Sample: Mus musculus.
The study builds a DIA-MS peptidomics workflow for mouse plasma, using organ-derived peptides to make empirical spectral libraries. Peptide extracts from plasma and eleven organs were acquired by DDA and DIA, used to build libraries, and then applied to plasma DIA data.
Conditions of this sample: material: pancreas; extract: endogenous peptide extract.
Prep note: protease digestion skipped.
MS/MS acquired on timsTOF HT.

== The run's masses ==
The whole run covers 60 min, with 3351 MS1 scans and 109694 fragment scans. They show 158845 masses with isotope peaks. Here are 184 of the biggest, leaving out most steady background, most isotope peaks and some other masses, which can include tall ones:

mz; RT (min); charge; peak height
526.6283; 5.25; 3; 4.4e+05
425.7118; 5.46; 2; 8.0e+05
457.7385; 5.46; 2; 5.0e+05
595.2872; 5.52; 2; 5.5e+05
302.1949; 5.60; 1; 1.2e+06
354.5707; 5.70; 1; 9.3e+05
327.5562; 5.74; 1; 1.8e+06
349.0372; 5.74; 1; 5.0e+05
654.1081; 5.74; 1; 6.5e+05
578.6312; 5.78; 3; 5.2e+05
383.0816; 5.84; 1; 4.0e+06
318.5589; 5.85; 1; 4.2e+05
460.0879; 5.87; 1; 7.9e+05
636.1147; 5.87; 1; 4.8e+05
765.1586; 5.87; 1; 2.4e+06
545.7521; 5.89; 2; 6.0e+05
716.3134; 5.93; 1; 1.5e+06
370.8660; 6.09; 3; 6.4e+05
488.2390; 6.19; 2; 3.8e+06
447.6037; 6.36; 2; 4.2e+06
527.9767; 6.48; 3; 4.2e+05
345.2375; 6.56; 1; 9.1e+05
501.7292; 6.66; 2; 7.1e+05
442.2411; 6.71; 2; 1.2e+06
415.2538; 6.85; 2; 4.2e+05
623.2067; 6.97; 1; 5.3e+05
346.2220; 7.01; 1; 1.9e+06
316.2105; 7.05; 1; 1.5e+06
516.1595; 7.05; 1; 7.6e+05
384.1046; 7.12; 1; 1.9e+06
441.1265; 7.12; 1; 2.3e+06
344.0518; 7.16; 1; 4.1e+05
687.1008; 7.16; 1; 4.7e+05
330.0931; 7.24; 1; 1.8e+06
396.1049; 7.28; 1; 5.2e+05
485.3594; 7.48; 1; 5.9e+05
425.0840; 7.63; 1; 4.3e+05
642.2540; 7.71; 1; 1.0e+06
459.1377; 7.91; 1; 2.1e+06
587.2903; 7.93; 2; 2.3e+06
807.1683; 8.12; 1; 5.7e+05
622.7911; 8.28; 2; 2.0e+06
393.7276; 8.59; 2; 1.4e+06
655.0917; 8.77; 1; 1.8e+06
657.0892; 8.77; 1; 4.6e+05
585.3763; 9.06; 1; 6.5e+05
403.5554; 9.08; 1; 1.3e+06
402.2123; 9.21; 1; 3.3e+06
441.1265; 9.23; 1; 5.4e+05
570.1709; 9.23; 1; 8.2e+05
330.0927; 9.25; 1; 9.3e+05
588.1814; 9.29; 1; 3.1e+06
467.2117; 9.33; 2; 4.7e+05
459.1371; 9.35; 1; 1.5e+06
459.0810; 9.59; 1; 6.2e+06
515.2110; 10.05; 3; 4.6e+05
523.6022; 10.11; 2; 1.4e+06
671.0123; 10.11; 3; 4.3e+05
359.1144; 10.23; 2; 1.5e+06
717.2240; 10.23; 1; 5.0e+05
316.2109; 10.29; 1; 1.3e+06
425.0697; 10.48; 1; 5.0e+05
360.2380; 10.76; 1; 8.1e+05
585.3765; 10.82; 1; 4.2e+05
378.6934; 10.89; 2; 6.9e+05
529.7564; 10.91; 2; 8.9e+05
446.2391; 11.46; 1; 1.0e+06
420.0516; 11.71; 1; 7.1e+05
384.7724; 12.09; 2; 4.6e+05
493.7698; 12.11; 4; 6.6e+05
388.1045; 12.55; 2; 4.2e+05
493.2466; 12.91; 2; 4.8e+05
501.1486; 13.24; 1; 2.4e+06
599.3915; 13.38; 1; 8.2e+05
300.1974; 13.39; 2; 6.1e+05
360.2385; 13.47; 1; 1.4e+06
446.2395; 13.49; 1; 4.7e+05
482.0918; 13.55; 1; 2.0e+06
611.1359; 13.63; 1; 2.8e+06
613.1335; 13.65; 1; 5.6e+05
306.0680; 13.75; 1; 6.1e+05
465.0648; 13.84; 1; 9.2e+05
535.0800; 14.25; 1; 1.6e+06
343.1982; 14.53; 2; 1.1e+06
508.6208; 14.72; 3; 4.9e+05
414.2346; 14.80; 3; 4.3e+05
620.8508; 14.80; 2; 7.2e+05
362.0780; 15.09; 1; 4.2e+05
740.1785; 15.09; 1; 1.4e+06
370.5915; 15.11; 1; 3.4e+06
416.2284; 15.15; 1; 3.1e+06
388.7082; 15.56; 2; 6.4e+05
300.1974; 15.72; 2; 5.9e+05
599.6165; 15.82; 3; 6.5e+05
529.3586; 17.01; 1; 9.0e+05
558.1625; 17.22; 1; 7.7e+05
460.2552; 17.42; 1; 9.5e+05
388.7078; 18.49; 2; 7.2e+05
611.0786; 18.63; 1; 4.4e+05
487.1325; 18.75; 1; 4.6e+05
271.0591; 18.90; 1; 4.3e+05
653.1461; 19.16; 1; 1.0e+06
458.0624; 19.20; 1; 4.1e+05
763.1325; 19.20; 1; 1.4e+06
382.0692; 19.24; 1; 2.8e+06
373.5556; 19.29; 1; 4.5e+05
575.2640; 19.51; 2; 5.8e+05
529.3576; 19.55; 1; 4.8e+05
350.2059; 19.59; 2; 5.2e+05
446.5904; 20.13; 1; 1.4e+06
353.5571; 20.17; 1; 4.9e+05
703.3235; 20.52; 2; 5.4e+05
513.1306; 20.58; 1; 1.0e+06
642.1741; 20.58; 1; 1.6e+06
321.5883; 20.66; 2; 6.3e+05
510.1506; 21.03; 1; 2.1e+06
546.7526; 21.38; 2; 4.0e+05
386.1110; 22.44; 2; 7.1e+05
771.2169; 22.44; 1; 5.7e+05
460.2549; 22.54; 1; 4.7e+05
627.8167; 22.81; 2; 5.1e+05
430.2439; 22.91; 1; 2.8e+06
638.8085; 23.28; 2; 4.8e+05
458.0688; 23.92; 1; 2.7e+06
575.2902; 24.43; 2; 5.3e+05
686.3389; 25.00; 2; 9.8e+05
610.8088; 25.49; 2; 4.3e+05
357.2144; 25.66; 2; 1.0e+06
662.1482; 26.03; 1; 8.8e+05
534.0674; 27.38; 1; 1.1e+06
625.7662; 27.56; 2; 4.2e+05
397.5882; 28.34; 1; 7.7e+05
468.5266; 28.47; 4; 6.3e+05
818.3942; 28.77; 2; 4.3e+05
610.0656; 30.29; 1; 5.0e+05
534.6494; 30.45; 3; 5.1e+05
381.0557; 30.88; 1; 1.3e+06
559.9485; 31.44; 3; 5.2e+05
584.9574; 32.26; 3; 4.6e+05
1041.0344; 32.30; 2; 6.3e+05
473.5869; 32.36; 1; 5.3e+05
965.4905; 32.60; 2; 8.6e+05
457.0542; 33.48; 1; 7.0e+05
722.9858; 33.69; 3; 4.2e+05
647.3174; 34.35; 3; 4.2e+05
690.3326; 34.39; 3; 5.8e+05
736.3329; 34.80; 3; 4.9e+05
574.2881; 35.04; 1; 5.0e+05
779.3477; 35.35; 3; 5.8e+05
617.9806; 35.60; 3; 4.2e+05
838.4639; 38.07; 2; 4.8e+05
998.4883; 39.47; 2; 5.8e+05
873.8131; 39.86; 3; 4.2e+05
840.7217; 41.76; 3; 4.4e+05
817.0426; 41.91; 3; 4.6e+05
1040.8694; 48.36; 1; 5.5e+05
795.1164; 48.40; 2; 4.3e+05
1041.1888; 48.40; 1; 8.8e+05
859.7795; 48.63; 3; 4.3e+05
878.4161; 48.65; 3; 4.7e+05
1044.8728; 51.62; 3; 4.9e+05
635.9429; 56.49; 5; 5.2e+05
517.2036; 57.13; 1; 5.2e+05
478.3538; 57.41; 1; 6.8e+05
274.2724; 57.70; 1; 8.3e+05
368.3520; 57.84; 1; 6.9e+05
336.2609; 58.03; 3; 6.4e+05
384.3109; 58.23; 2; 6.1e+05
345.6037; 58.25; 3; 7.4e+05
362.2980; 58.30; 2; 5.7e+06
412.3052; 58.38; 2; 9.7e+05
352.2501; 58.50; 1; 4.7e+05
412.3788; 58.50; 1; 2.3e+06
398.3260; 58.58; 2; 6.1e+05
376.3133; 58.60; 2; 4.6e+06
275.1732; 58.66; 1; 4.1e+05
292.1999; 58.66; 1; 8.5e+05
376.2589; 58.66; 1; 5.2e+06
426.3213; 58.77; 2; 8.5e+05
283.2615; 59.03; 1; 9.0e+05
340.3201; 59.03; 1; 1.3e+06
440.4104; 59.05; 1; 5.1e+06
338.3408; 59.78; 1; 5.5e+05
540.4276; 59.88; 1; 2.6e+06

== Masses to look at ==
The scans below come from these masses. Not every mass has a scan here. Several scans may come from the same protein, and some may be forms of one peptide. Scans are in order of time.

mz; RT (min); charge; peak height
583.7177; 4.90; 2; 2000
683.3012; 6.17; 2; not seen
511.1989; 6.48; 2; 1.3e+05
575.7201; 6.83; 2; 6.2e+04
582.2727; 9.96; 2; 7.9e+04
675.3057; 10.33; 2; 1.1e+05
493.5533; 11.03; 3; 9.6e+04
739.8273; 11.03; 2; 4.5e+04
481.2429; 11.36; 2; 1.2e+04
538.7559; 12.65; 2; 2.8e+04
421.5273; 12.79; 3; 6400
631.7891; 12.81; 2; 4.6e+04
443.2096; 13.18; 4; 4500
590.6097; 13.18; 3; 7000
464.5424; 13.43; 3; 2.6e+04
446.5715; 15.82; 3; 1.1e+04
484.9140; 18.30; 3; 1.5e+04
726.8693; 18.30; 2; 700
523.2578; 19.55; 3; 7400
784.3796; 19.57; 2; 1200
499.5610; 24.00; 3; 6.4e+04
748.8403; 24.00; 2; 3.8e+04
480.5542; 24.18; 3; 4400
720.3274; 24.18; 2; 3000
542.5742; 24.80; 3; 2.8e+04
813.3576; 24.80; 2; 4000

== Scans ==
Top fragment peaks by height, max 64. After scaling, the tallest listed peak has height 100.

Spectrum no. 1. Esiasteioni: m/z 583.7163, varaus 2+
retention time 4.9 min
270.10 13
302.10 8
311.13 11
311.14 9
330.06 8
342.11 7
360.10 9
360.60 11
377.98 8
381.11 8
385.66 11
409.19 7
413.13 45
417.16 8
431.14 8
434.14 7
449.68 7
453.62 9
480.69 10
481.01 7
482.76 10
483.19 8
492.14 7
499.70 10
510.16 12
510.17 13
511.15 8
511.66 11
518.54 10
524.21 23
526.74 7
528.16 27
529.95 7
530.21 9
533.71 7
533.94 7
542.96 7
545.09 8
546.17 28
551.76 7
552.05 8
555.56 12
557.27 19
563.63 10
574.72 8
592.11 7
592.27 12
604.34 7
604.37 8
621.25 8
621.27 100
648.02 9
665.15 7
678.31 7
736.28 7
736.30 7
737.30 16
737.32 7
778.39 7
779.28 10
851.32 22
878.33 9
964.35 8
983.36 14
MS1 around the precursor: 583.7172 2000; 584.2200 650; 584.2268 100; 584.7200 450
Proposed peptide: EGEDDPDRSM[Oxidation] (secure)
Protein: Chromogranin-A (Chga, P26339)
What each peak is: 302.10 [GED internal]; 311.14 [y5^2+]; 409.19 [y3]; 413.13 [b4-H2O]; 417.16 [y7-H2O^2+]; 431.14 [b4]; 524.21 [y4]; 528.16 [b5-H2O]; 546.17 [b5]; 557.27 [y5-CH4SO]; 574.72 [prec-H2O^2+]; 621.27 [y5]; 736.30 [y6]; 851.32 [y7]; 983.36 [b9-H2O]

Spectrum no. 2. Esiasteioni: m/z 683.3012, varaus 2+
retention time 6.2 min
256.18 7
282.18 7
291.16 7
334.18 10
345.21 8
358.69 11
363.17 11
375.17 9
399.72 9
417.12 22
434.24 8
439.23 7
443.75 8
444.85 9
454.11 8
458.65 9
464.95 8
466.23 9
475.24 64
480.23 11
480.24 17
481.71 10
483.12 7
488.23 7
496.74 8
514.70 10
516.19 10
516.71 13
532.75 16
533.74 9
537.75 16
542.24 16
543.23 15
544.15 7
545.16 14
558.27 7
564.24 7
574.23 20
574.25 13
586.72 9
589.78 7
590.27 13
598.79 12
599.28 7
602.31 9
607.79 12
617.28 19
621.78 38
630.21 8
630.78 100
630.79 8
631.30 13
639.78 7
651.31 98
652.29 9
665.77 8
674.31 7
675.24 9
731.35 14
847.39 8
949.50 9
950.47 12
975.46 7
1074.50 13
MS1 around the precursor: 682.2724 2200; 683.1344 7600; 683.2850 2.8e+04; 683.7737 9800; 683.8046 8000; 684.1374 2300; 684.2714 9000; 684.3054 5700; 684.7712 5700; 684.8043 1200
Proposed peptide: GEDDPDRSM[Oxidation]KLS (probable)
Protein: Chromogranin-A (Chga, P26339)
What each peak is: 363.17 [SM[Oxidation]K internal]; 417.12 [b4]; 466.23 [y8-H2O^2+]; 475.24 [y8^2+]; 532.75 [y9^2+]; 558.27 [y10-CH4SO^2+]; 574.23 [b10^2+]; 590.27 [y10^2+]; 621.78 [b11-H2O^2+]; 630.78 [b11^2+]; 731.35 [PDRSM[Oxidation]K internal]

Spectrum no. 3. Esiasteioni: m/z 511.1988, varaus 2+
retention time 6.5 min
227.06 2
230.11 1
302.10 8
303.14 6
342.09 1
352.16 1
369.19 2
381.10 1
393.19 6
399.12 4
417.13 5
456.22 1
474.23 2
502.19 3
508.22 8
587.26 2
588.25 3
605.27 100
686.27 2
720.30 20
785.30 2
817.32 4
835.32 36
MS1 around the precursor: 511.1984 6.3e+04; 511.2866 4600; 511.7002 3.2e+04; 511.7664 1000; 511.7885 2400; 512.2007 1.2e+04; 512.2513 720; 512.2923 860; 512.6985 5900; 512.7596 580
Proposed peptide: GEDDPDRSM (secure)
Protein: Chromogranin-A (Chga, P26339)
What each peak is: 302.10 [b3]; 303.14 [y5^2+]; 369.19 [PDR internal]; 393.19 [y3]; 399.12 [b4-H2O]; 417.13 [b4]; 456.22 [PDRS internal]; 502.19 [prec-H2O^2+]; 508.22 [y4]; 587.26 [y5-H2O]; 588.25 [y5-NH3]; 605.27 [y5]; 720.30 [y6]; 785.30 [b7]; 817.32 [y7-H2O]; 835.32 [y7]

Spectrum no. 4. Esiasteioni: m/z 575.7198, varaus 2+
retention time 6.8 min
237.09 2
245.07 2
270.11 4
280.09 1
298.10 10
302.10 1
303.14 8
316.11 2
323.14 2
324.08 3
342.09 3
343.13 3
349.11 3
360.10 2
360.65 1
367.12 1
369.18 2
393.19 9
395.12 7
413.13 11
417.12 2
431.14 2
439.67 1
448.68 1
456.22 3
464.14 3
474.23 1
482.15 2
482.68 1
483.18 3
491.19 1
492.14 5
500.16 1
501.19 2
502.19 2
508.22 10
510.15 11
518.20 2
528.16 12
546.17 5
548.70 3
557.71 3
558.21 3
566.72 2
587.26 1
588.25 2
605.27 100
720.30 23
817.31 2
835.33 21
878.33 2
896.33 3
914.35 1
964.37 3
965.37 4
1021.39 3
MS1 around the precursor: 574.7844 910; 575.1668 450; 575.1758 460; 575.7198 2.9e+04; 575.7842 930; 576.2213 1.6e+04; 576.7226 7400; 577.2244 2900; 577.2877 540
Relative to scan 1, this peptide measures about 15.99 Da lighter. The peaks in common include that scan's b4 and b5. Moved by the same mass, divided by the ion's charge: scan 1's y3 to 393.19, y4 to 508.22, y5 to 605.27, y5^2+ to 303.14, y6 to 720.30.
Proposed peptide: EGEDDPDRSM (secure)
Protein: Chromogranin-A (Chga, P26339)
What each peak is: 237.09 [y2]; 298.10 [b3-H2O]; 302.10 [GED internal]; 303.14 [y5^2+]; 316.11 [b3]; 342.09 [EDD-H2O internal]; 360.10 [EDD internal]; 360.65 [y6^2+]; 369.18 [PDR internal]; 393.19 [y3]; 413.13 [b4-H2O]; 417.12 [GEDD internal]; 431.14 [b4]; 448.68 [b8-H2O^2+]; 456.22 [PDRS internal]; 482.68 [y8^2+]; 491.19 [y4-NH3]; 501.19 [b9^2+]; 502.19 [y9-H2O^2+]; 508.22 [y4]; 528.16 [b5-H2O]; 546.17 [b5]; 566.72 [prec-H2O^2+]; 587.26 [y5-H2O]; 588.25 [y5-NH3]; 605.27 [y5]; 720.30 [y6]; 817.31 [y7-H2O]; 835.33 [y7]; 896.33 [b8-H2O]; 914.35 [b8]; 964.37 [y8]; 1021.39 [y9]

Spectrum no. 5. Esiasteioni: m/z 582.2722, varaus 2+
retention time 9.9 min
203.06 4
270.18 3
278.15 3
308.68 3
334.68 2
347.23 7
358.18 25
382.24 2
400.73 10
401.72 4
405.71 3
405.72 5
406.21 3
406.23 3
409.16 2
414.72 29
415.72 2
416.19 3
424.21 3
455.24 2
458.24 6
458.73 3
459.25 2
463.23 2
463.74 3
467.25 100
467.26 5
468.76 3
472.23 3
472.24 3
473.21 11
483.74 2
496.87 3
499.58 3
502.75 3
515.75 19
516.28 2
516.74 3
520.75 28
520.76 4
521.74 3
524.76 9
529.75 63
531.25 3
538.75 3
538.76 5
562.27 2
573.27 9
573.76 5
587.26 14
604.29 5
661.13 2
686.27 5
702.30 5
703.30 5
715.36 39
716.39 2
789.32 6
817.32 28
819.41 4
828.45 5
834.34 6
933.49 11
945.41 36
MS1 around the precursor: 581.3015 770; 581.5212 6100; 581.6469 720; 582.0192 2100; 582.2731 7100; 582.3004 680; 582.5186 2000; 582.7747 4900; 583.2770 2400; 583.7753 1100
Proposed peptide: DDPDRSMKLS (secure)
Protein: Chromogranin-A (Chga, P26339)
What each peak is: 203.06 [a2]; 347.23 [y3]; 409.16 [b7^2+]; 458.24 [y8-H2O^2+]; 458.73 [y8-NH3^2+]; 467.25 [y8^2+]; 473.21 [b8^2+]; 515.75 [y9-H2O^2+]; 520.75 [b9-H2O^2+]; 524.76 [y9^2+]; 529.75 [b9^2+]; 573.27 [prec-H2O^2+]; 573.76 [prec-NH3^2+]; 587.26 [PDRSM internal]; 686.27 [b6]; 715.36 [PDRSMK internal]; 789.32 [a7]; 817.32 [b7]; 819.41 [y7-NH3]; 933.49 [y8]; 945.41 [b8]

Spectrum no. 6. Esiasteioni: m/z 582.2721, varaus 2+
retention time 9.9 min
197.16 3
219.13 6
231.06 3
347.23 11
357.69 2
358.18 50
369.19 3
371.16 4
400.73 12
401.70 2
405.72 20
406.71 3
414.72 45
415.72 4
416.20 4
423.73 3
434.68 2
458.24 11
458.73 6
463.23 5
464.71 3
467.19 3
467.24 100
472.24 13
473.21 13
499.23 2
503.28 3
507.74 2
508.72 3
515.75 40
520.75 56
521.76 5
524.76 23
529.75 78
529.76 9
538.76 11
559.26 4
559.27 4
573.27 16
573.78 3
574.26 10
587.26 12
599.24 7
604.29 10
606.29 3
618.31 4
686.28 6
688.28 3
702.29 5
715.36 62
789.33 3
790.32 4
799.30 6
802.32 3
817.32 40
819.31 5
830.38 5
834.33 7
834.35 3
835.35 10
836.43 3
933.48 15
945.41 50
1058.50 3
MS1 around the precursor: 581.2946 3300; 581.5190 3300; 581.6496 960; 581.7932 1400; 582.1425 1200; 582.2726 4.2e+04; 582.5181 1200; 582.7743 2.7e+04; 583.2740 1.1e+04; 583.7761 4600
The same precursor as scan 5 and at about the same time. Recurring here: scan 5's b7, b8, b8^2+, b9^2+, y3, y8, y8^2+ and y9^2+.
Proposed peptide: DDPDRSMKLS (secure)
Protein: Chromogranin-A (Chga, P26339)
What each peak is: 219.13 [y2]; 231.06 [b2]; 347.23 [y3]; 369.19 [PDR internal]; 458.24 [y8-H2O^2+]; 458.73 [y8-NH3^2+]; 467.24 [y8^2+]; 473.21 [b8^2+]; 515.75 [y9-H2O^2+]; 520.75 [b9-H2O^2+]; 524.76 [y9^2+]; 529.75 [b9^2+]; 573.27 [prec-H2O^2+]; 587.26 [PDRSM internal]; 599.24 [b5]; 686.28 [b6]; 715.36 [PDRSMK internal]; 799.30 [b7-H2O]; 817.32 [b7]; 836.43 [y7]; 933.48 [y8]; 945.41 [b8]; 1058.50 [b9]

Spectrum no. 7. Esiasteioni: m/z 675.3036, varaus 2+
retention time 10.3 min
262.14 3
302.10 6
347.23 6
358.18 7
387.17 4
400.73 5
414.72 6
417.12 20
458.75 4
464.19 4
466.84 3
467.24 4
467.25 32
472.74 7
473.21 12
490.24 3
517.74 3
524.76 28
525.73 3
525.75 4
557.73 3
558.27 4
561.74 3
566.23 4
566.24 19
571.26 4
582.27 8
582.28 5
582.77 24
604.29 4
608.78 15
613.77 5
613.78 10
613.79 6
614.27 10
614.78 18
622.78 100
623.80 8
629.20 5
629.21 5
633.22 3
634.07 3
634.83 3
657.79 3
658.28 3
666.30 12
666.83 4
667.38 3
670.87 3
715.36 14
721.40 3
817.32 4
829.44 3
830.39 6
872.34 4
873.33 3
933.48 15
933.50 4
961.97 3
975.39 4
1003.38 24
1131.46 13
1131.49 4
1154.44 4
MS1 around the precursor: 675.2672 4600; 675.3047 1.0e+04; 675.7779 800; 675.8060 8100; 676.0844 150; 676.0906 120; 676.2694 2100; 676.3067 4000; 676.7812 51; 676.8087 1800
Against scan 2, this peptide measures about 16.00 Da lighter. Shared peaks include scan 2's b4. Moved by the same mass, divided by the ion's charge: that scan's b10^2+ to 566.24, b11^2+ to 622.78, y8^2+ to 467.25, y9^2+ to 524.76, y10^2+ to 582.27.
Proposed peptide: GEDDPDRSMKLS (secure)
Protein: Chromogranin-A (Chga, P26339)
What each peak is: 302.10 [b3]; 347.23 [y3]; 417.12 [b4]; 467.25 [y8^2+]; 524.76 [y9^2+]; 557.73 [b10-NH3^2+]; 566.24 [b10^2+]; 582.27 [y10^2+]; 613.78 [b11-H2O^2+]; 614.27 [b11-NH3^2+]; 622.78 [b11^2+]; 629.20 [b6]; 666.30 [prec-H2O^2+]; 715.36 [PDRSMK internal]; 721.40 [y6]; 872.34 [b8]; 933.48 [y8]; 975.39 [a9]; 1003.38 [b9]; 1131.46 [b10]

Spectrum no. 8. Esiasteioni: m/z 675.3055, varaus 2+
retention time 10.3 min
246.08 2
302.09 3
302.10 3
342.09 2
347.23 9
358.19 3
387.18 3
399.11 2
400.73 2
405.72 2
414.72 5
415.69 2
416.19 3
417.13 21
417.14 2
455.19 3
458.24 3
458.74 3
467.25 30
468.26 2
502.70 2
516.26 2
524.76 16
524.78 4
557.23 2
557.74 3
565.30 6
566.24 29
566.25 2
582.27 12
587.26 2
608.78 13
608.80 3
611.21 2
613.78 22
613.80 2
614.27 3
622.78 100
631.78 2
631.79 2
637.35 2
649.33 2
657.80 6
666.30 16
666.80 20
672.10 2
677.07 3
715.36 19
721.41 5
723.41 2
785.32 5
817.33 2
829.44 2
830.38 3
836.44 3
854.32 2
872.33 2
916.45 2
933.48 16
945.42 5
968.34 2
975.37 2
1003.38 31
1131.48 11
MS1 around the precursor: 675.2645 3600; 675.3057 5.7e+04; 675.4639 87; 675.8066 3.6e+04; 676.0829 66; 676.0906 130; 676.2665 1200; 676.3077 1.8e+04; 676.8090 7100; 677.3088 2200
The same precursor as scan 7 and at about the same time. Recurring here: scan 7's b10^2+, b11^2+, y3, y6, y8, y8^2+, y9^2+ and y10^2+.
Proposed peptide: GEDDPDRSMKLS (secure)
Protein: Chromogranin-A (Chga, P26339)
What each peak is: 302.10 [b3]; 347.23 [y3]; 399.11 [b4-H2O]; 417.13 [b4]; 458.24 [y8-H2O^2+]; 458.74 [y8-NH3^2+]; 467.25 [y8^2+]; 524.76 [y9^2+]; 557.23 [b10-H2O^2+]; 565.30 [y5]; 566.24 [b10^2+]; 582.27 [y10^2+]; 587.26 [PDRSM internal]; 613.78 [b11-H2O^2+]; 614.27 [b11-NH3^2+]; 622.78 [b11^2+]; 666.30 [prec-H2O^2+]; 666.80 [prec-NH3^2+]; 715.36 [PDRSMK internal]; 721.41 [y6]; 785.32 [b7]; 836.44 [y7]; 872.33 [b8]; 916.45 [y8-NH3]; 933.48 [y8]; 1003.38 [b9]; 1131.48 [b10]

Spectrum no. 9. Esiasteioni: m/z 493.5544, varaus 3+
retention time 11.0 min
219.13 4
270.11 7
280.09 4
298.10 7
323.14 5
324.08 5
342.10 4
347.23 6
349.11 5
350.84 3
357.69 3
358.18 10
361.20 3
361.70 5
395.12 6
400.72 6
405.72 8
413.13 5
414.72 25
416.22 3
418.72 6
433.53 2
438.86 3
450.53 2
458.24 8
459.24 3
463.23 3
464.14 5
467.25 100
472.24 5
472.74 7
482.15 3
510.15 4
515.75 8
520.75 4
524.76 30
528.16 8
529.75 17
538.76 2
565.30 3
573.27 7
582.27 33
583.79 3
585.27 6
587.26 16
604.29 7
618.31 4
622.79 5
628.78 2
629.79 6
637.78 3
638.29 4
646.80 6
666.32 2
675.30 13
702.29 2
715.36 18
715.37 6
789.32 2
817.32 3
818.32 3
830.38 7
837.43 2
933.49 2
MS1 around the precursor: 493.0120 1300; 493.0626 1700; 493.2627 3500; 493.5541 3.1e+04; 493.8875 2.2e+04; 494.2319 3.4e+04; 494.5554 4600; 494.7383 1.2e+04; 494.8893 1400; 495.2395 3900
Relative to scan 8, the neutral mass is about 129.04 Da heavier. The peaks in common include scan 8's y3, y5, y8, y8^2+, y9^2+ and y10^2+.
Proposed peptide: EGEDDPDRSMKLS (secure)
Protein: Chromogranin-A (Chga, P26339)
What each peak is: 219.13 [y2]; 298.10 [b3-H2O]; 347.23 [y3]; 361.20 [y6^2+]; 413.13 [b4-H2O]; 418.72 [y7^2+]; 458.24 [y8-H2O^2+]; 467.25 [y8^2+]; 515.75 [y9-H2O^2+]; 524.76 [y9^2+]; 528.16 [b5-H2O]; 565.30 [y5]; 573.27 [y10-H2O^2+]; 582.27 [y10^2+]; 587.26 [PDRSM internal]; 637.78 [y11-H2O^2+]; 638.29 [y11-NH3^2+]; 646.80 [y11^2+]; 675.30 [y12^2+]; 715.36 [PDRSMK internal]; 933.49 [y8]

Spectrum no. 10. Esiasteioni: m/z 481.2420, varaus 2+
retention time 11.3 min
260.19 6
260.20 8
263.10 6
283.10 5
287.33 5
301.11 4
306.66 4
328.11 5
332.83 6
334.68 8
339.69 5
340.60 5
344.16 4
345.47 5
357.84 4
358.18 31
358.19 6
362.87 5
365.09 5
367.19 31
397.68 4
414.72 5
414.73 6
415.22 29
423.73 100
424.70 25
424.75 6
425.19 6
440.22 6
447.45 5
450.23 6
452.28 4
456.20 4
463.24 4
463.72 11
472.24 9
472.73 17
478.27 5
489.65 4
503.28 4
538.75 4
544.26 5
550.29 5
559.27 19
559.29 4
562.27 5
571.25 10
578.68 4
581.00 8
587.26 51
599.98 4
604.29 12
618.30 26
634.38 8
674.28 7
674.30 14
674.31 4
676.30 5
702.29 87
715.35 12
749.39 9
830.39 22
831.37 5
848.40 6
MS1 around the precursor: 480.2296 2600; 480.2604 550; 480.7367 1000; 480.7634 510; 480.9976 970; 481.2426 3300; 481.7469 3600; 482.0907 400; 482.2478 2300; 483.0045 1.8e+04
Proposed peptide: DPDRSMKL (secure)
Protein: Chromogranin-A (Chga, P26339)
What each peak is: 260.20 [y2]; 328.11 [b3]; 414.72 [y7-H2O^2+]; 415.22 [y7-NH3^2+]; 423.73 [y7^2+]; 472.24 [prec-H2O^2+]; 472.73 [prec-NH3^2+]; 478.27 [y4]; 503.28 [RSMK internal]; 571.25 [b5]; 587.26 [PDRSM internal]; 634.38 [y5]; 674.30 [a6]; 702.29 [b6]; 715.35 [PDRSMK internal]; 749.39 [y6]; 830.39 [b7]

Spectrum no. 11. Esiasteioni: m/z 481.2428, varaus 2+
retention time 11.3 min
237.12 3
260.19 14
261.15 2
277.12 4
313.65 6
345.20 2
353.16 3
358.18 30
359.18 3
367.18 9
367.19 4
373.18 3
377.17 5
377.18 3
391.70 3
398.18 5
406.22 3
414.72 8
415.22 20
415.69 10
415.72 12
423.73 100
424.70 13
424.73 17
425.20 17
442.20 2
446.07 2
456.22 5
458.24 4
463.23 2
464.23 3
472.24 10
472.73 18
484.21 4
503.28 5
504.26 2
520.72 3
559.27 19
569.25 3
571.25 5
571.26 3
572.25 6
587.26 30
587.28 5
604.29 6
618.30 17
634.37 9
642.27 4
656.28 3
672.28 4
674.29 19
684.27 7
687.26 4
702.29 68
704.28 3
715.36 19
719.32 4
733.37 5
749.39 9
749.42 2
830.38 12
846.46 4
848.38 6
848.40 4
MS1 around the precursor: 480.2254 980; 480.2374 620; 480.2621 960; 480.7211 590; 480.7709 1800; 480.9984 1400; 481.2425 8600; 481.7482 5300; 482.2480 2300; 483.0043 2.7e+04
Same precursor as scan 10 and at about the same time. Shared peaks include that scan's b5, b6, b7, y2, y5, y6 and y7^2+.
Proposed peptide: DPDRSMKL (secure)
Protein: Chromogranin-A (Chga, P26339)
What each peak is: 260.19 [y2]; 277.12 [b5-H2O^2+]; 414.72 [y7-H2O^2+]; 415.22 [y7-NH3^2+]; 415.69 [b7^2+]; 423.73 [y7^2+]; 456.22 [a4]; 472.24 [prec-H2O^2+]; 472.73 [prec-NH3^2+]; 484.21 [b4]; 503.28 [RSMK internal]; 571.25 [b5]; 587.26 [PDRSM internal]; 634.37 [y5]; 674.29 [a6]; 684.27 [b6-H2O]; 702.29 [b6]; 715.36 [PDRSMK internal]; 749.39 [y6]; 830.38 [b7]; 846.46 [y7]

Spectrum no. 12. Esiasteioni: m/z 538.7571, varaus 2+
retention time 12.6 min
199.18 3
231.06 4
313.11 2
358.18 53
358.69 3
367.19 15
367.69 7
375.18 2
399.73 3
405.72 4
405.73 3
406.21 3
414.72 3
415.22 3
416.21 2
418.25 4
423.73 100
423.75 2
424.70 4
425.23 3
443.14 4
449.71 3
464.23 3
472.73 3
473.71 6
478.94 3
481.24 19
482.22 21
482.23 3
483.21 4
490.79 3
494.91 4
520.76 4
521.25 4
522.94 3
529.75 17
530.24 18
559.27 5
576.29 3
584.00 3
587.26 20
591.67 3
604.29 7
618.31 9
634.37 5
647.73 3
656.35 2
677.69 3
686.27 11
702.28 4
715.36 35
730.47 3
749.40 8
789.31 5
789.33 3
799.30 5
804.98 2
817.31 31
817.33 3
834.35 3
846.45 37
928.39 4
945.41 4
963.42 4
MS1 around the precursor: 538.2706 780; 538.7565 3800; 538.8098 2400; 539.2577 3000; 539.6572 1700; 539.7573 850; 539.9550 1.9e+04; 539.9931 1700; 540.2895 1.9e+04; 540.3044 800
Against scan 6, this peptide measures about 87.03 Da lighter. The peaks in common include that scan's b2, b6, b7 and b8. Moved by the same mass, divided by the ion's charge: scan 6's y7 to 749.40 (y6 here), y8 to 846.45 (y7 here), y8^2+ to 423.73 (y7^2+ here), y9^2+ to 481.24 (y8^2+ here).
Proposed peptide: DDPDRSMKL (secure)
Protein: Chromogranin-A (Chga, P26339)
What each peak is: 231.06 [b2]; 375.18 [RSM internal]; 414.72 [y7-H2O^2+]; 415.22 [y7-NH3^2+]; 423.73 [y7^2+]; 443.14 [b4]; 472.73 [y8-NH3^2+]; 481.24 [y8^2+]; 529.75 [prec-H2O^2+]; 530.24 [prec-NH3^2+]; 587.26 [PDRSM internal]; 634.37 [y5]; 686.27 [b6]; 715.36 [PDRSMK internal]; 749.40 [y6]; 789.31 [a7]; 799.30 [b7-H2O]; 817.31 [b7]; 846.45 [y7]; 928.39 [b8-NH3]; 945.41 [b8]

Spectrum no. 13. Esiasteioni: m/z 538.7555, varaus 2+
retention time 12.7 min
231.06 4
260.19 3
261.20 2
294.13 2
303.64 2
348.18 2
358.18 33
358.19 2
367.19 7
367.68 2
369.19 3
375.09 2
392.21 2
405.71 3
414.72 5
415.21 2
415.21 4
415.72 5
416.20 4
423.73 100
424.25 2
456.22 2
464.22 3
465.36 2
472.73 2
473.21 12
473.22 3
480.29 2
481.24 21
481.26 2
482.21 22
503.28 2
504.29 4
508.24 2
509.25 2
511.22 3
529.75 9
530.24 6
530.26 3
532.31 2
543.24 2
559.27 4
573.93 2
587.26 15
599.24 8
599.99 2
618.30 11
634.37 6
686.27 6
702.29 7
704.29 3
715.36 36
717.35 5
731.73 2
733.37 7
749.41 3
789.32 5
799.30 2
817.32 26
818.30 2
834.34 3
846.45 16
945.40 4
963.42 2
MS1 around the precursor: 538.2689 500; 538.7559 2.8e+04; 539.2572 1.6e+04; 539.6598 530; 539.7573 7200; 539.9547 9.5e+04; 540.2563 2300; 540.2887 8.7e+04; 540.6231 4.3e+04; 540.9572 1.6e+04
Same precursor as scan 12 and at about the same time. Shared peaks include that scan's b6, b7, b8, y5, y6, y7, y7^2+ and y8^2+.
Proposed peptide: DDPDRSMKL (secure)
Protein: Chromogranin-A (Chga, P26339)
What each peak is: 231.06 [b2]; 260.19 [y2]; 369.19 [PDR internal]; 414.72 [y7-H2O^2+]; 415.21 [y7-NH3^2+]; 423.73 [y7^2+]; 456.22 [PDRS internal]; 472.73 [y8-NH3^2+]; 473.21 [b8^2+]; 481.24 [y8^2+]; 529.75 [prec-H2O^2+]; 530.24 [prec-NH3^2+]; 587.26 [PDRSM internal]; 599.24 [b5]; 634.37 [y5]; 686.27 [b6]; 715.36 [PDRSMK internal]; 749.41 [y6]; 789.32 [a7]; 799.30 [b7-H2O]; 817.32 [b7]; 846.45 [y7]; 945.40 [b8]

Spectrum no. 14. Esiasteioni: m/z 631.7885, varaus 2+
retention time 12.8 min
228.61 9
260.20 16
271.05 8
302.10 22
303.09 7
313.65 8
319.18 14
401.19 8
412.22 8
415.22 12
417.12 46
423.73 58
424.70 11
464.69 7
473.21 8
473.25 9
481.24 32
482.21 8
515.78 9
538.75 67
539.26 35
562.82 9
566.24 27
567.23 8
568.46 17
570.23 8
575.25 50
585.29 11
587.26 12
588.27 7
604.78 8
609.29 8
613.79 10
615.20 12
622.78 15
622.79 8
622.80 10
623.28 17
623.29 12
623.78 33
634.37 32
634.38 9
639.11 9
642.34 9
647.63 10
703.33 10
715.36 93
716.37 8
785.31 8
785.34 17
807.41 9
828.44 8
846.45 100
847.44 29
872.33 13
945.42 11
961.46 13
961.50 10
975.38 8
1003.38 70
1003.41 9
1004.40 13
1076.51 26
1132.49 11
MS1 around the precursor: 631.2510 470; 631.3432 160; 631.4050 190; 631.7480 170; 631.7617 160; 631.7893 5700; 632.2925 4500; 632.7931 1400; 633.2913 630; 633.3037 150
Relative to scan 7, this peptide measures about 87.03 Da lighter. Recurring here: that scan's b3, b4, b8, b9 and b10^2+. Shifted by that mass, divided by the ion's charge: that scan's y3 to 260.20 (y2 here), y6 to 634.37 (y5 here), y8 to 846.45 (y7 here), y8^2+ to 423.73 (y7^2+ here), y9^2+ to 481.24 (y8^2+ here).
Proposed peptide: GEDDPDRSMKL (secure)
Protein: Chromogranin-A (Chga, P26339)
What each peak is: 260.20 [y2]; 302.10 [b3]; 415.22 [y7-NH3^2+]; 417.12 [b4]; 423.73 [y7^2+]; 481.24 [y8^2+]; 538.75 [y9^2+]; 566.24 [b10^2+]; 587.26 [PDRSM internal]; 622.78 [prec-H2O^2+]; 623.28 [prec-NH3^2+]; 634.37 [y5]; 715.36 [PDRSMK internal]; 785.31 [b7]; 828.44 [y7-H2O]; 846.45 [y7]; 872.33 [b8]; 961.46 [y8]; 975.38 [a9]; 1003.38 [b9]; 1076.51 [y9]

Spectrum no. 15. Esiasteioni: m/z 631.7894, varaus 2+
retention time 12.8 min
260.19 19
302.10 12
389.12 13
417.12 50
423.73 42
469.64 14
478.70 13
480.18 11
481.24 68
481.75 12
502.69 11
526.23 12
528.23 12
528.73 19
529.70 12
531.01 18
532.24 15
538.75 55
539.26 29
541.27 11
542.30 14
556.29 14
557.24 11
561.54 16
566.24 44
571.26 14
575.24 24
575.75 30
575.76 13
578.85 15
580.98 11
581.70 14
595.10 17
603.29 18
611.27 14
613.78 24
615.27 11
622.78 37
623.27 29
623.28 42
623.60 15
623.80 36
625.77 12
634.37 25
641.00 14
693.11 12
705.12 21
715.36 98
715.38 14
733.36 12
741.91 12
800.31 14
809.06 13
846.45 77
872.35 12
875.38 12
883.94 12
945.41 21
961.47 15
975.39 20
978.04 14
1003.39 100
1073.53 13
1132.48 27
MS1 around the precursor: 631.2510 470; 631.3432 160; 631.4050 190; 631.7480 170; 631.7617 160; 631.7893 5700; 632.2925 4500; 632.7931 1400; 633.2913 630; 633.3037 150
The same precursor as scan 14 and at about the same time. Recurring here: scan 14's b10^2+, y2, y5, y7, y7^2+, y8, y8^2+ and y9^2+.
Proposed peptide: GEDDPDRSMKL (secure)
Protein: Chromogranin-A (Chga, P26339)
What each peak is: 260.19 [y2]; 302.10 [b3]; 417.12 [b4]; 423.73 [y7^2+]; 481.24 [y8^2+]; 538.75 [y9^2+]; 557.24 [b10-H2O^2+]; 566.24 [b10^2+]; 603.29 [y10^2+]; 622.78 [prec-H2O^2+]; 623.27 [prec-NH3^2+]; 623.28 [prec-H2O^2+ 13C]; 634.37 [y5]; 715.36 [PDRSMK internal]; 846.45 [y7]; 872.35 [b8]; 961.47 [y8]; 975.39 [a9]; 1003.39 [b9]

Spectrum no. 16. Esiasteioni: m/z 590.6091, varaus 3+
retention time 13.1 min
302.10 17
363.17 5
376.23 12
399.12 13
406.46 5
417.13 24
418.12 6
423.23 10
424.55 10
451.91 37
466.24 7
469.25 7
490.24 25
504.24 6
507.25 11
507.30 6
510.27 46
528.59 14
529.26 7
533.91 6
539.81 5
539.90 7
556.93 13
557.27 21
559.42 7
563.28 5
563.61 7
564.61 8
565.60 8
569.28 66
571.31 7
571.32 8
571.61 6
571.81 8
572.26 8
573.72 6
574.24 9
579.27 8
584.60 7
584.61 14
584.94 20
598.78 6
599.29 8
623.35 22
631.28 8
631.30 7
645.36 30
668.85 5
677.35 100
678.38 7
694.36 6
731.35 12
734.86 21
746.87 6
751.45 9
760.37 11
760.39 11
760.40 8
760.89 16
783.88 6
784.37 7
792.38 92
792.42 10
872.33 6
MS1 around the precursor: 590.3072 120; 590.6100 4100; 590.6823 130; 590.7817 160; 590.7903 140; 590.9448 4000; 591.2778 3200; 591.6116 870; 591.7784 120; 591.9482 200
Relative to scan 2, the neutral mass is about 404.22 Da heavier. Shared peaks include scan 2's b4 and b10^2+. Shifted by that mass, divided by the ion's charge: that scan's y8^2+ to 677.35 (y11^2+ here), y9^2+ to 734.86 (y12^2+ here), y10^2+ to 792.38 (y13^2+ here).
Proposed peptide: GEDDPDRSM[Oxidation]KLSFRT (secure)
Protein: Chromogranin-A (Chga, P26339)
What each peak is: 302.10 [b3]; 363.17 [SM[Oxidation]K internal]; 376.23 [y6^2+]; 399.12 [b4-H2O]; 417.13 [b4]; 423.23 [y3]; 490.24 [y12^3+]; 510.27 [y4]; 528.59 [y13^3+]; 569.28 [prec-CH4SO^3+]; 571.31 [y9^2+]; 571.81 [y9^2+ 13C]; 574.24 [b10^2+]; 584.60 [prec-H2O^3+]; 584.94 [prec-NH3^3+]; 623.35 [y5]; 645.36 [y11-CH4SO^2+]; 668.85 [y11-NH3^2+]; 677.35 [y11^2+]; 731.35 [PDRSM[Oxidation]K internal]; 734.86 [y12^2+]; 751.45 [y6]; 783.88 [y13-NH3^2+]; 784.37 [y13-NH3^2+ 13C]; 792.38 [y13^2+]; 872.33 [b8]

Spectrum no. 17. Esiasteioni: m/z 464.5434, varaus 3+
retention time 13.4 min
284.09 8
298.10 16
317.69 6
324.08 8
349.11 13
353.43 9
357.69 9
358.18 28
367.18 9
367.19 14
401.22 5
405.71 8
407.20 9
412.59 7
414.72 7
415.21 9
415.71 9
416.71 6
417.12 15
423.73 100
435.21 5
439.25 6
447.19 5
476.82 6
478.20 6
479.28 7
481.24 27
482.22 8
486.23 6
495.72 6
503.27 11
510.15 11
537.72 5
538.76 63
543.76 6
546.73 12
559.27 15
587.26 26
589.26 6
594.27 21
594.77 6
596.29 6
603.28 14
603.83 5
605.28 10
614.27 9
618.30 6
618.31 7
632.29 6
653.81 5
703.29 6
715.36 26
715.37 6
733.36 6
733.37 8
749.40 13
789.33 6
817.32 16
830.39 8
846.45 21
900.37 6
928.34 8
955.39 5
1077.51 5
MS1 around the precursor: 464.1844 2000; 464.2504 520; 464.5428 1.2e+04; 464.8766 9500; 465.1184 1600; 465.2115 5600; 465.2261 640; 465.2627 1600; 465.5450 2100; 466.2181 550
Against scan 9, the neutral mass is about 87.03 Da lighter. Moved by the same mass, divided by the ion's charge: scan 9's y6^2+ to 317.69 (y5^2+ here), y8 to 846.45 (y7 here), y8^2+ to 423.73 (y7^2+ here), y9^2+ to 481.24 (y8^2+ here), y10^2+ to 538.76 (y9^2+ here).
Proposed peptide: EGEDDPDRSMKL (secure)
Protein: Chromogranin-A (Chga, P26339)
What each peak is: 298.10 [b3-H2O]; 317.69 [y5^2+]; 414.72 [y7-H2O^2+]; 415.21 [y7-NH3^2+]; 415.71 [y7-NH3^2+ 13C]; 423.73 [y7^2+]; 481.24 [y8^2+]; 503.27 [RSMK internal]; 538.76 [y9^2+]; 587.26 [PDRSM internal]; 594.27 [y10-H2O^2+]; 594.77 [y10-NH3^2+]; 603.28 [y10^2+]; 715.36 [PDRSMK internal]; 749.40 [y6]; 846.45 [y7]

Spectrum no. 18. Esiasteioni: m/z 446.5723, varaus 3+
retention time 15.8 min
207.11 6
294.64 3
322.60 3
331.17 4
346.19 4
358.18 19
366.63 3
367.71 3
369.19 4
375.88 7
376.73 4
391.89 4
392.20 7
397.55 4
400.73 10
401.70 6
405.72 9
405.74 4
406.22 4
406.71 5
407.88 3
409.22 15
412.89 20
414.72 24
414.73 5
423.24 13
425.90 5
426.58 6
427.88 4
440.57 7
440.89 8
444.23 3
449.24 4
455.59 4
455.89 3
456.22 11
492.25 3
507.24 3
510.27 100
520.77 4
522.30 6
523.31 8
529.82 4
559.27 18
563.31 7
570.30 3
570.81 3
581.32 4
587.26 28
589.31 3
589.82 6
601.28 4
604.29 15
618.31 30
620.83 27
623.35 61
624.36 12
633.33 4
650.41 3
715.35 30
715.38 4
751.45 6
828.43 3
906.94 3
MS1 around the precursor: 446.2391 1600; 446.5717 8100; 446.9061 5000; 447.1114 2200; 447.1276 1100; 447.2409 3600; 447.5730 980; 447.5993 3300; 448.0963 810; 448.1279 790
Relative to scan 16, this peptide measures about 432.11 Da lighter. Recurring here: scan 16's y3, y4, y5 and y6. Moved by the same mass, divided by the ion's charge: scan 16's b10^2+ to 358.18 (b6^2+ here).
Proposed peptide: PDRSMKLSFRT (secure)
Protein: Chromogranin-A (Chga, P26339)
What each peak is: 358.18 [b6^2+]; 367.71 [y6-NH3^2+]; 369.19 [b3]; 375.88 [y9^3+]; 405.72 [b7-H2O^2+]; 414.72 [b7^2+]; 423.24 [y3]; 440.57 [prec-H2O^3+]; 440.89 [prec-NH3^3+]; 449.24 [b8-H2O^2+]; 456.22 [b4]; 492.25 [y4-H2O]; 510.27 [y4]; 563.31 [y9^2+]; 587.26 [b5]; 620.83 [y10^2+]; 623.35 [y5]; 715.35 [b6]; 751.45 [y6]; 828.43 [b7]

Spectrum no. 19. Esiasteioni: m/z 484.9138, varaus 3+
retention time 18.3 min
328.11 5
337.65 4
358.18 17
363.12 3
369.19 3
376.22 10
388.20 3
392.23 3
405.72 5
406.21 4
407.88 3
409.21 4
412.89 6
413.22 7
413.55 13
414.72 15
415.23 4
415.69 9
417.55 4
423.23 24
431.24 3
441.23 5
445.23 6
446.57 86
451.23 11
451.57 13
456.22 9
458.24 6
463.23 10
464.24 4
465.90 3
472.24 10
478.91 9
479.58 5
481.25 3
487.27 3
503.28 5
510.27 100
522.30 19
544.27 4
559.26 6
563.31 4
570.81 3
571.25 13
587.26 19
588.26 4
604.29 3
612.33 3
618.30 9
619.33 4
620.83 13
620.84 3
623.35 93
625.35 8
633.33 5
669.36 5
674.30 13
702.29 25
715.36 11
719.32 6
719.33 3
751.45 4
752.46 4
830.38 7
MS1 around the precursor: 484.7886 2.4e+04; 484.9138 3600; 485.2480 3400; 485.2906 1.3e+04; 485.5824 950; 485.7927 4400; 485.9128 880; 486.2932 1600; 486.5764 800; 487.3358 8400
Relative to scan 18, this peptide measures about 115.02 Da heavier. Recurring here: that scan's y3, y4, y5, y6, y9^2+ and y10^2+. Moved by the same mass, divided by the ion's charge: scan 18's b4 to 571.25 (b5 here), b5 to 702.29 (b6 here), b6 to 830.38 (b7 here), b6^2+ to 415.69 (b7^2+ here), b7^2+ to 472.24 (b8^2+ here).
Proposed peptide: DPDRSMKLSFRT (secure)
Protein: Chromogranin-A (Chga, P26339)
What each peak is: 328.11 [b3]; 369.19 [PDR internal]; 376.22 [y6^2+]; 406.21 [y3-NH3]; 415.69 [b7^2+]; 423.23 [y3]; 446.57 [y11^3+]; 463.23 [b8-H2O^2+]; 472.24 [b8^2+]; 478.91 [prec-H2O^3+]; 503.28 [RSMK internal]; 510.27 [y4]; 563.31 [y9^2+]; 571.25 [b5]; 587.26 [PDRSM internal]; 620.83 [y10^2+]; 623.35 [y5]; 669.36 [y11^2+]; 674.30 [a6]; 702.29 [b6]; 715.36 [PDRSMK internal]; 751.45 [y6]; 830.38 [b7]

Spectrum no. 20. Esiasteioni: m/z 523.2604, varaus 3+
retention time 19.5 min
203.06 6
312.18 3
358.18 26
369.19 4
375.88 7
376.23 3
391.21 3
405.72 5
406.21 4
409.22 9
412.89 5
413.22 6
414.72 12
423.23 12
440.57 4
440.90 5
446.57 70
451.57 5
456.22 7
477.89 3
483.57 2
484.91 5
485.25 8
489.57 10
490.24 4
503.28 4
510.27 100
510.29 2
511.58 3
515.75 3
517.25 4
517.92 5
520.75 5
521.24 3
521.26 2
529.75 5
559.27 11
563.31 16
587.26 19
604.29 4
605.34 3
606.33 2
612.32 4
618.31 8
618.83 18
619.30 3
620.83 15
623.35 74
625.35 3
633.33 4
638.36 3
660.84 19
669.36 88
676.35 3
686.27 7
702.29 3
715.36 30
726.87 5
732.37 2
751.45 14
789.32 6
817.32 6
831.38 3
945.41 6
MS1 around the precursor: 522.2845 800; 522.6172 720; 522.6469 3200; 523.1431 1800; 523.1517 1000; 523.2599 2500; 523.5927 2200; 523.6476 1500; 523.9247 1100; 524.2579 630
Compared with scan 19, the neutral mass is about 115.04 Da heavier. The peaks in common include that scan's y4, y5, y6, y6^2+, y9^2+, y10^2+, y11^2+ and y11^3+. Shifted by that mass, divided by the ion's charge: that scan's b5 to 686.27 (b6 here), b6 to 817.32 (b7 here), b7 to 945.41 (b8 here), b8^2+ to 529.75 (b9^2+ here).
Proposed peptide: DDPDRSMKLSFRT (secure)
Protein: Chromogranin-A (Chga, P26339)
What each peak is: 203.06 [a2]; 312.18 [y5^2+]; 369.19 [PDR internal]; 376.23 [y6^2+]; 391.21 [SFR internal]; 406.21 [y3-NH3]; 423.23 [y3]; 446.57 [y11^3+]; 456.22 [PDRS internal]; 484.91 [y12^3+]; 485.25 [y12^3+ 13C]; 503.28 [RSMK internal]; 510.27 [y4]; 517.25 [prec-H2O^3+]; 520.75 [b9-H2O^2+]; 521.24 [b9-NH3^2+]; 529.75 [b9^2+]; 563.31 [y9^2+]; 587.26 [PDRSM internal]; 605.34 [y5-H2O]; 606.33 [y5-NH3]; 612.32 [y10-NH3^2+]; 620.83 [y10^2+]; 623.35 [y5]; 660.84 [y11-NH3^2+]; 669.36 [y11^2+]; 686.27 [b6]; 715.36 [PDRSMK internal]; 726.87 [y12^2+]; 751.45 [y6]; 789.32 [a7]; 817.32 [b7]; 945.41 [b8]

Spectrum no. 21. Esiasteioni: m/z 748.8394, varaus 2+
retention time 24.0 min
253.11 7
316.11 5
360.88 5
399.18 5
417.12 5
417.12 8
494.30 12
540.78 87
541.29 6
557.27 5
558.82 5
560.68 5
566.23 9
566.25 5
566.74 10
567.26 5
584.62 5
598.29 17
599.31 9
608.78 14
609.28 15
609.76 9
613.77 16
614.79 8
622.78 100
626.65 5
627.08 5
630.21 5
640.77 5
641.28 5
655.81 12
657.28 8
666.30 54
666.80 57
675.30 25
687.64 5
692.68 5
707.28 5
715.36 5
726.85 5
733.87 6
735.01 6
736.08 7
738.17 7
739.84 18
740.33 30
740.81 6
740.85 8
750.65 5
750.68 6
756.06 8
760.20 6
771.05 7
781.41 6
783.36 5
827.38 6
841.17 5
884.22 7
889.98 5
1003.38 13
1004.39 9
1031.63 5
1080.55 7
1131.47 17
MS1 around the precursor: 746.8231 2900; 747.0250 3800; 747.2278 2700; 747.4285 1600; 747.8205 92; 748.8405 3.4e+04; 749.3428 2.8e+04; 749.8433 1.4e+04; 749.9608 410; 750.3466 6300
Against scan 8, the neutral mass is about 147.07 Da heavier. Recurring here: that scan's b4, b9, b10, b10^2+ and b11^2+. Shifted by that mass, divided by the ion's charge: scan 8's y3 to 494.30 (y4 here), y8 to 1080.55 (y9 here), y8^2+ to 540.78 (y9^2+ here), y9^2+ to 598.29 (y10^2+ here), y10^2+ to 655.81 (y11^2+ here).
Proposed peptide: GEDDPDRSMKLSF (secure)
Protein: Chromogranin-A (Chga, P26339)
What each peak is: 253.11 [y2]; 417.12 [b4]; 494.30 [y4]; 540.78 [y9^2+]; 566.25 [b10^2+]; 598.29 [y10^2+]; 613.77 [b11-H2O^2+]; 622.78 [b11^2+]; 655.81 [y11^2+]; 657.28 [b12-H2O^2+]; 666.30 [b12^2+]; 666.80 [b12^2+ 13C]; 739.84 [prec-H2O^2+]; 740.33 [prec-NH3^2+]; 1003.38 [b9]; 1080.55 [y9]; 1131.47 [b10]

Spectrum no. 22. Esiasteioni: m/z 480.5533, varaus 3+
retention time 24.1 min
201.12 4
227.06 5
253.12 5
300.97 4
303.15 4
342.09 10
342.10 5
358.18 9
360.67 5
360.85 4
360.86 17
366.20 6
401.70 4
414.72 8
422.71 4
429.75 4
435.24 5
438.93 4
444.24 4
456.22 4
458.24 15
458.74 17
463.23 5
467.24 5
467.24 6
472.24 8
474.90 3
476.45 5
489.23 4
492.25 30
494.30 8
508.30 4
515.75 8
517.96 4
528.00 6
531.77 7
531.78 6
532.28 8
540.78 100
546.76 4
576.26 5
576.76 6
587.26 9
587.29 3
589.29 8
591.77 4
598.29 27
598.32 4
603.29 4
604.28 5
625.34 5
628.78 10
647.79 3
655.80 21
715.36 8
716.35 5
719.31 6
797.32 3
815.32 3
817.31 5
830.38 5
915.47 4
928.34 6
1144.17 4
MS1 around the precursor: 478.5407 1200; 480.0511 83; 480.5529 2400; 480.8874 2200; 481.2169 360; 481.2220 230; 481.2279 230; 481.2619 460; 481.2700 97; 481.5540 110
Compared with scan 21, this peptide measures about 57.03 Da lighter. Shared peaks include scan 21's y2, y4, y9^2+, y10^2+ and y11^2+.
Proposed peptide: EDDPDRSMKLSF (secure)
Protein: Chromogranin-A (Chga, P26339)
What each peak is: 227.06 [b2-H2O]; 253.12 [y2]; 342.09 [b3-H2O]; 360.86 [y9^3+]; 366.20 [y3]; 456.22 [PDRS internal]; 492.25 [y8^2+]; 494.30 [y4]; 531.77 [y9-H2O^2+]; 532.28 [y9-H2O^2+ 13C]; 540.78 [y9^2+]; 587.26 [PDRSM internal]; 589.29 [y10-H2O^2+]; 598.29 [y10^2+]; 625.34 [y5]; 628.78 [b11-H2O^2+]; 655.80 [y11^2+]; 797.32 [b7-H2O]; 815.32 [b7]; 928.34 [b8-H2O]

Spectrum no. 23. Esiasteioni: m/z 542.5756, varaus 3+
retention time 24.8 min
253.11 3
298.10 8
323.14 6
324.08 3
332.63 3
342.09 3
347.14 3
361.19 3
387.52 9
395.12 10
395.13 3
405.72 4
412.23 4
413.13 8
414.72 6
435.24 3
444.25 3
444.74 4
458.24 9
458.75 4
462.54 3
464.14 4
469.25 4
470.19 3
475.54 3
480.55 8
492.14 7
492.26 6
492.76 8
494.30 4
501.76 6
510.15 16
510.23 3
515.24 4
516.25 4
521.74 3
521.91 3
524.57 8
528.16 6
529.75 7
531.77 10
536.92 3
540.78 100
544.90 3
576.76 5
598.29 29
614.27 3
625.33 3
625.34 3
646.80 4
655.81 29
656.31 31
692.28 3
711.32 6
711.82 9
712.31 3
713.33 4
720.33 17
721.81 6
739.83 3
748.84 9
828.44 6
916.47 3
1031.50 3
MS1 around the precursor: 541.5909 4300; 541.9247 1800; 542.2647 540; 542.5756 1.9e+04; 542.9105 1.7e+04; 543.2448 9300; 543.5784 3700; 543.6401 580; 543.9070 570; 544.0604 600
Relative to scan 21, this peptide measures about 129.04 Da heavier. The peaks in common include that scan's y2, y4, y9^2+, y10^2+ and y11^2+.
Proposed peptide: EGEDDPDRSMKLSF (secure)
Protein: Chromogranin-A (Chga, P26339)
What each peak is: 253.11 [y2]; 298.10 [b3-H2O]; 413.13 [b4-H2O]; 480.55 [y12^3+]; 492.26 [y8^2+]; 494.30 [y4]; 528.16 [b5-H2O]; 531.77 [y9-H2O^2+]; 540.78 [y9^2+]; 598.29 [y10^2+]; 625.34 [y5]; 646.80 [y11-H2O^2+]; 655.81 [y11^2+]; 656.31 [y11^2+ 13C]; 711.32 [y12-H2O^2+]; 711.82 [y12-NH3^2+]; 720.33 [y12^2+]; 721.81 [b13-H2O^2+]; 739.83 [y13-H2O^2+]; 748.84 [y13^2+]

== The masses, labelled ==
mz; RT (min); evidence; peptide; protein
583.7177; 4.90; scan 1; EGEDDPDRSM[Oxidation]; Chga
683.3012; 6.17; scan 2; GEDDPDRSM[Oxidation]KLS; Chga
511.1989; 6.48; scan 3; GEDDPDRSM; Chga
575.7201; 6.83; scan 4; EGEDDPDRSM; Chga
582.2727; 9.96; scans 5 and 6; DDPDRSMKLS; Chga
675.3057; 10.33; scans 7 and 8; GEDDPDRSMKLS; Chga
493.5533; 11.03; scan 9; EGEDDPDRSMKLS; Chga
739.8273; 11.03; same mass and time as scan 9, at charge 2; EGEDDPDRSMKLS; Chga
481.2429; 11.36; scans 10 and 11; DPDRSMKL; Chga
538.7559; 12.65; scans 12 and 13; DDPDRSMKL; Chga
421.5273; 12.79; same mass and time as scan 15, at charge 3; GEDDPDRSMKL; Chga
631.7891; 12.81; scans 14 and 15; GEDDPDRSMKL; Chga
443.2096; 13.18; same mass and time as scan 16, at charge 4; GEDDPDRSM[Oxidation]KLSFRT; Chga
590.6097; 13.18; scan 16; GEDDPDRSM[Oxidation]KLSFRT; Chga
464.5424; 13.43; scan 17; EGEDDPDRSMKL; Chga
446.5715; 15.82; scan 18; PDRSMKLSFRT; Chga
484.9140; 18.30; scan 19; DPDRSMKLSFRT; Chga
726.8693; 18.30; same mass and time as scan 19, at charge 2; DPDRSMKLSFRT; Chga
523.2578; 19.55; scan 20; DDPDRSMKLSFRT; Chga
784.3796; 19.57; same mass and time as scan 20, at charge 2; DDPDRSMKLSFRT; Chga
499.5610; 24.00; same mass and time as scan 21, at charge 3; GEDDPDRSMKLSF; Chga
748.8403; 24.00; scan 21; GEDDPDRSMKLSF; Chga
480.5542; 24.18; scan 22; EDDPDRSMKLSF; Chga
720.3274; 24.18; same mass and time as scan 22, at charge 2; EDDPDRSMKLSF; Chga
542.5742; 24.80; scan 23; EGEDDPDRSMKLSF; Chga
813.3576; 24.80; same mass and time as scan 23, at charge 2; EGEDDPDRSMKLSF; Chga

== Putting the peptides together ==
- Scans 1, 2, 3, 4, 5, 6, 7, 8, 9, 10, 11, 12, 13, 14, 15, 16, 17, 18, 19, 20, 21, 22 and 23: 16 peptides of Chromogranin-A (Chga, P26339). These scans cover residues 375-390 of its 463 residues.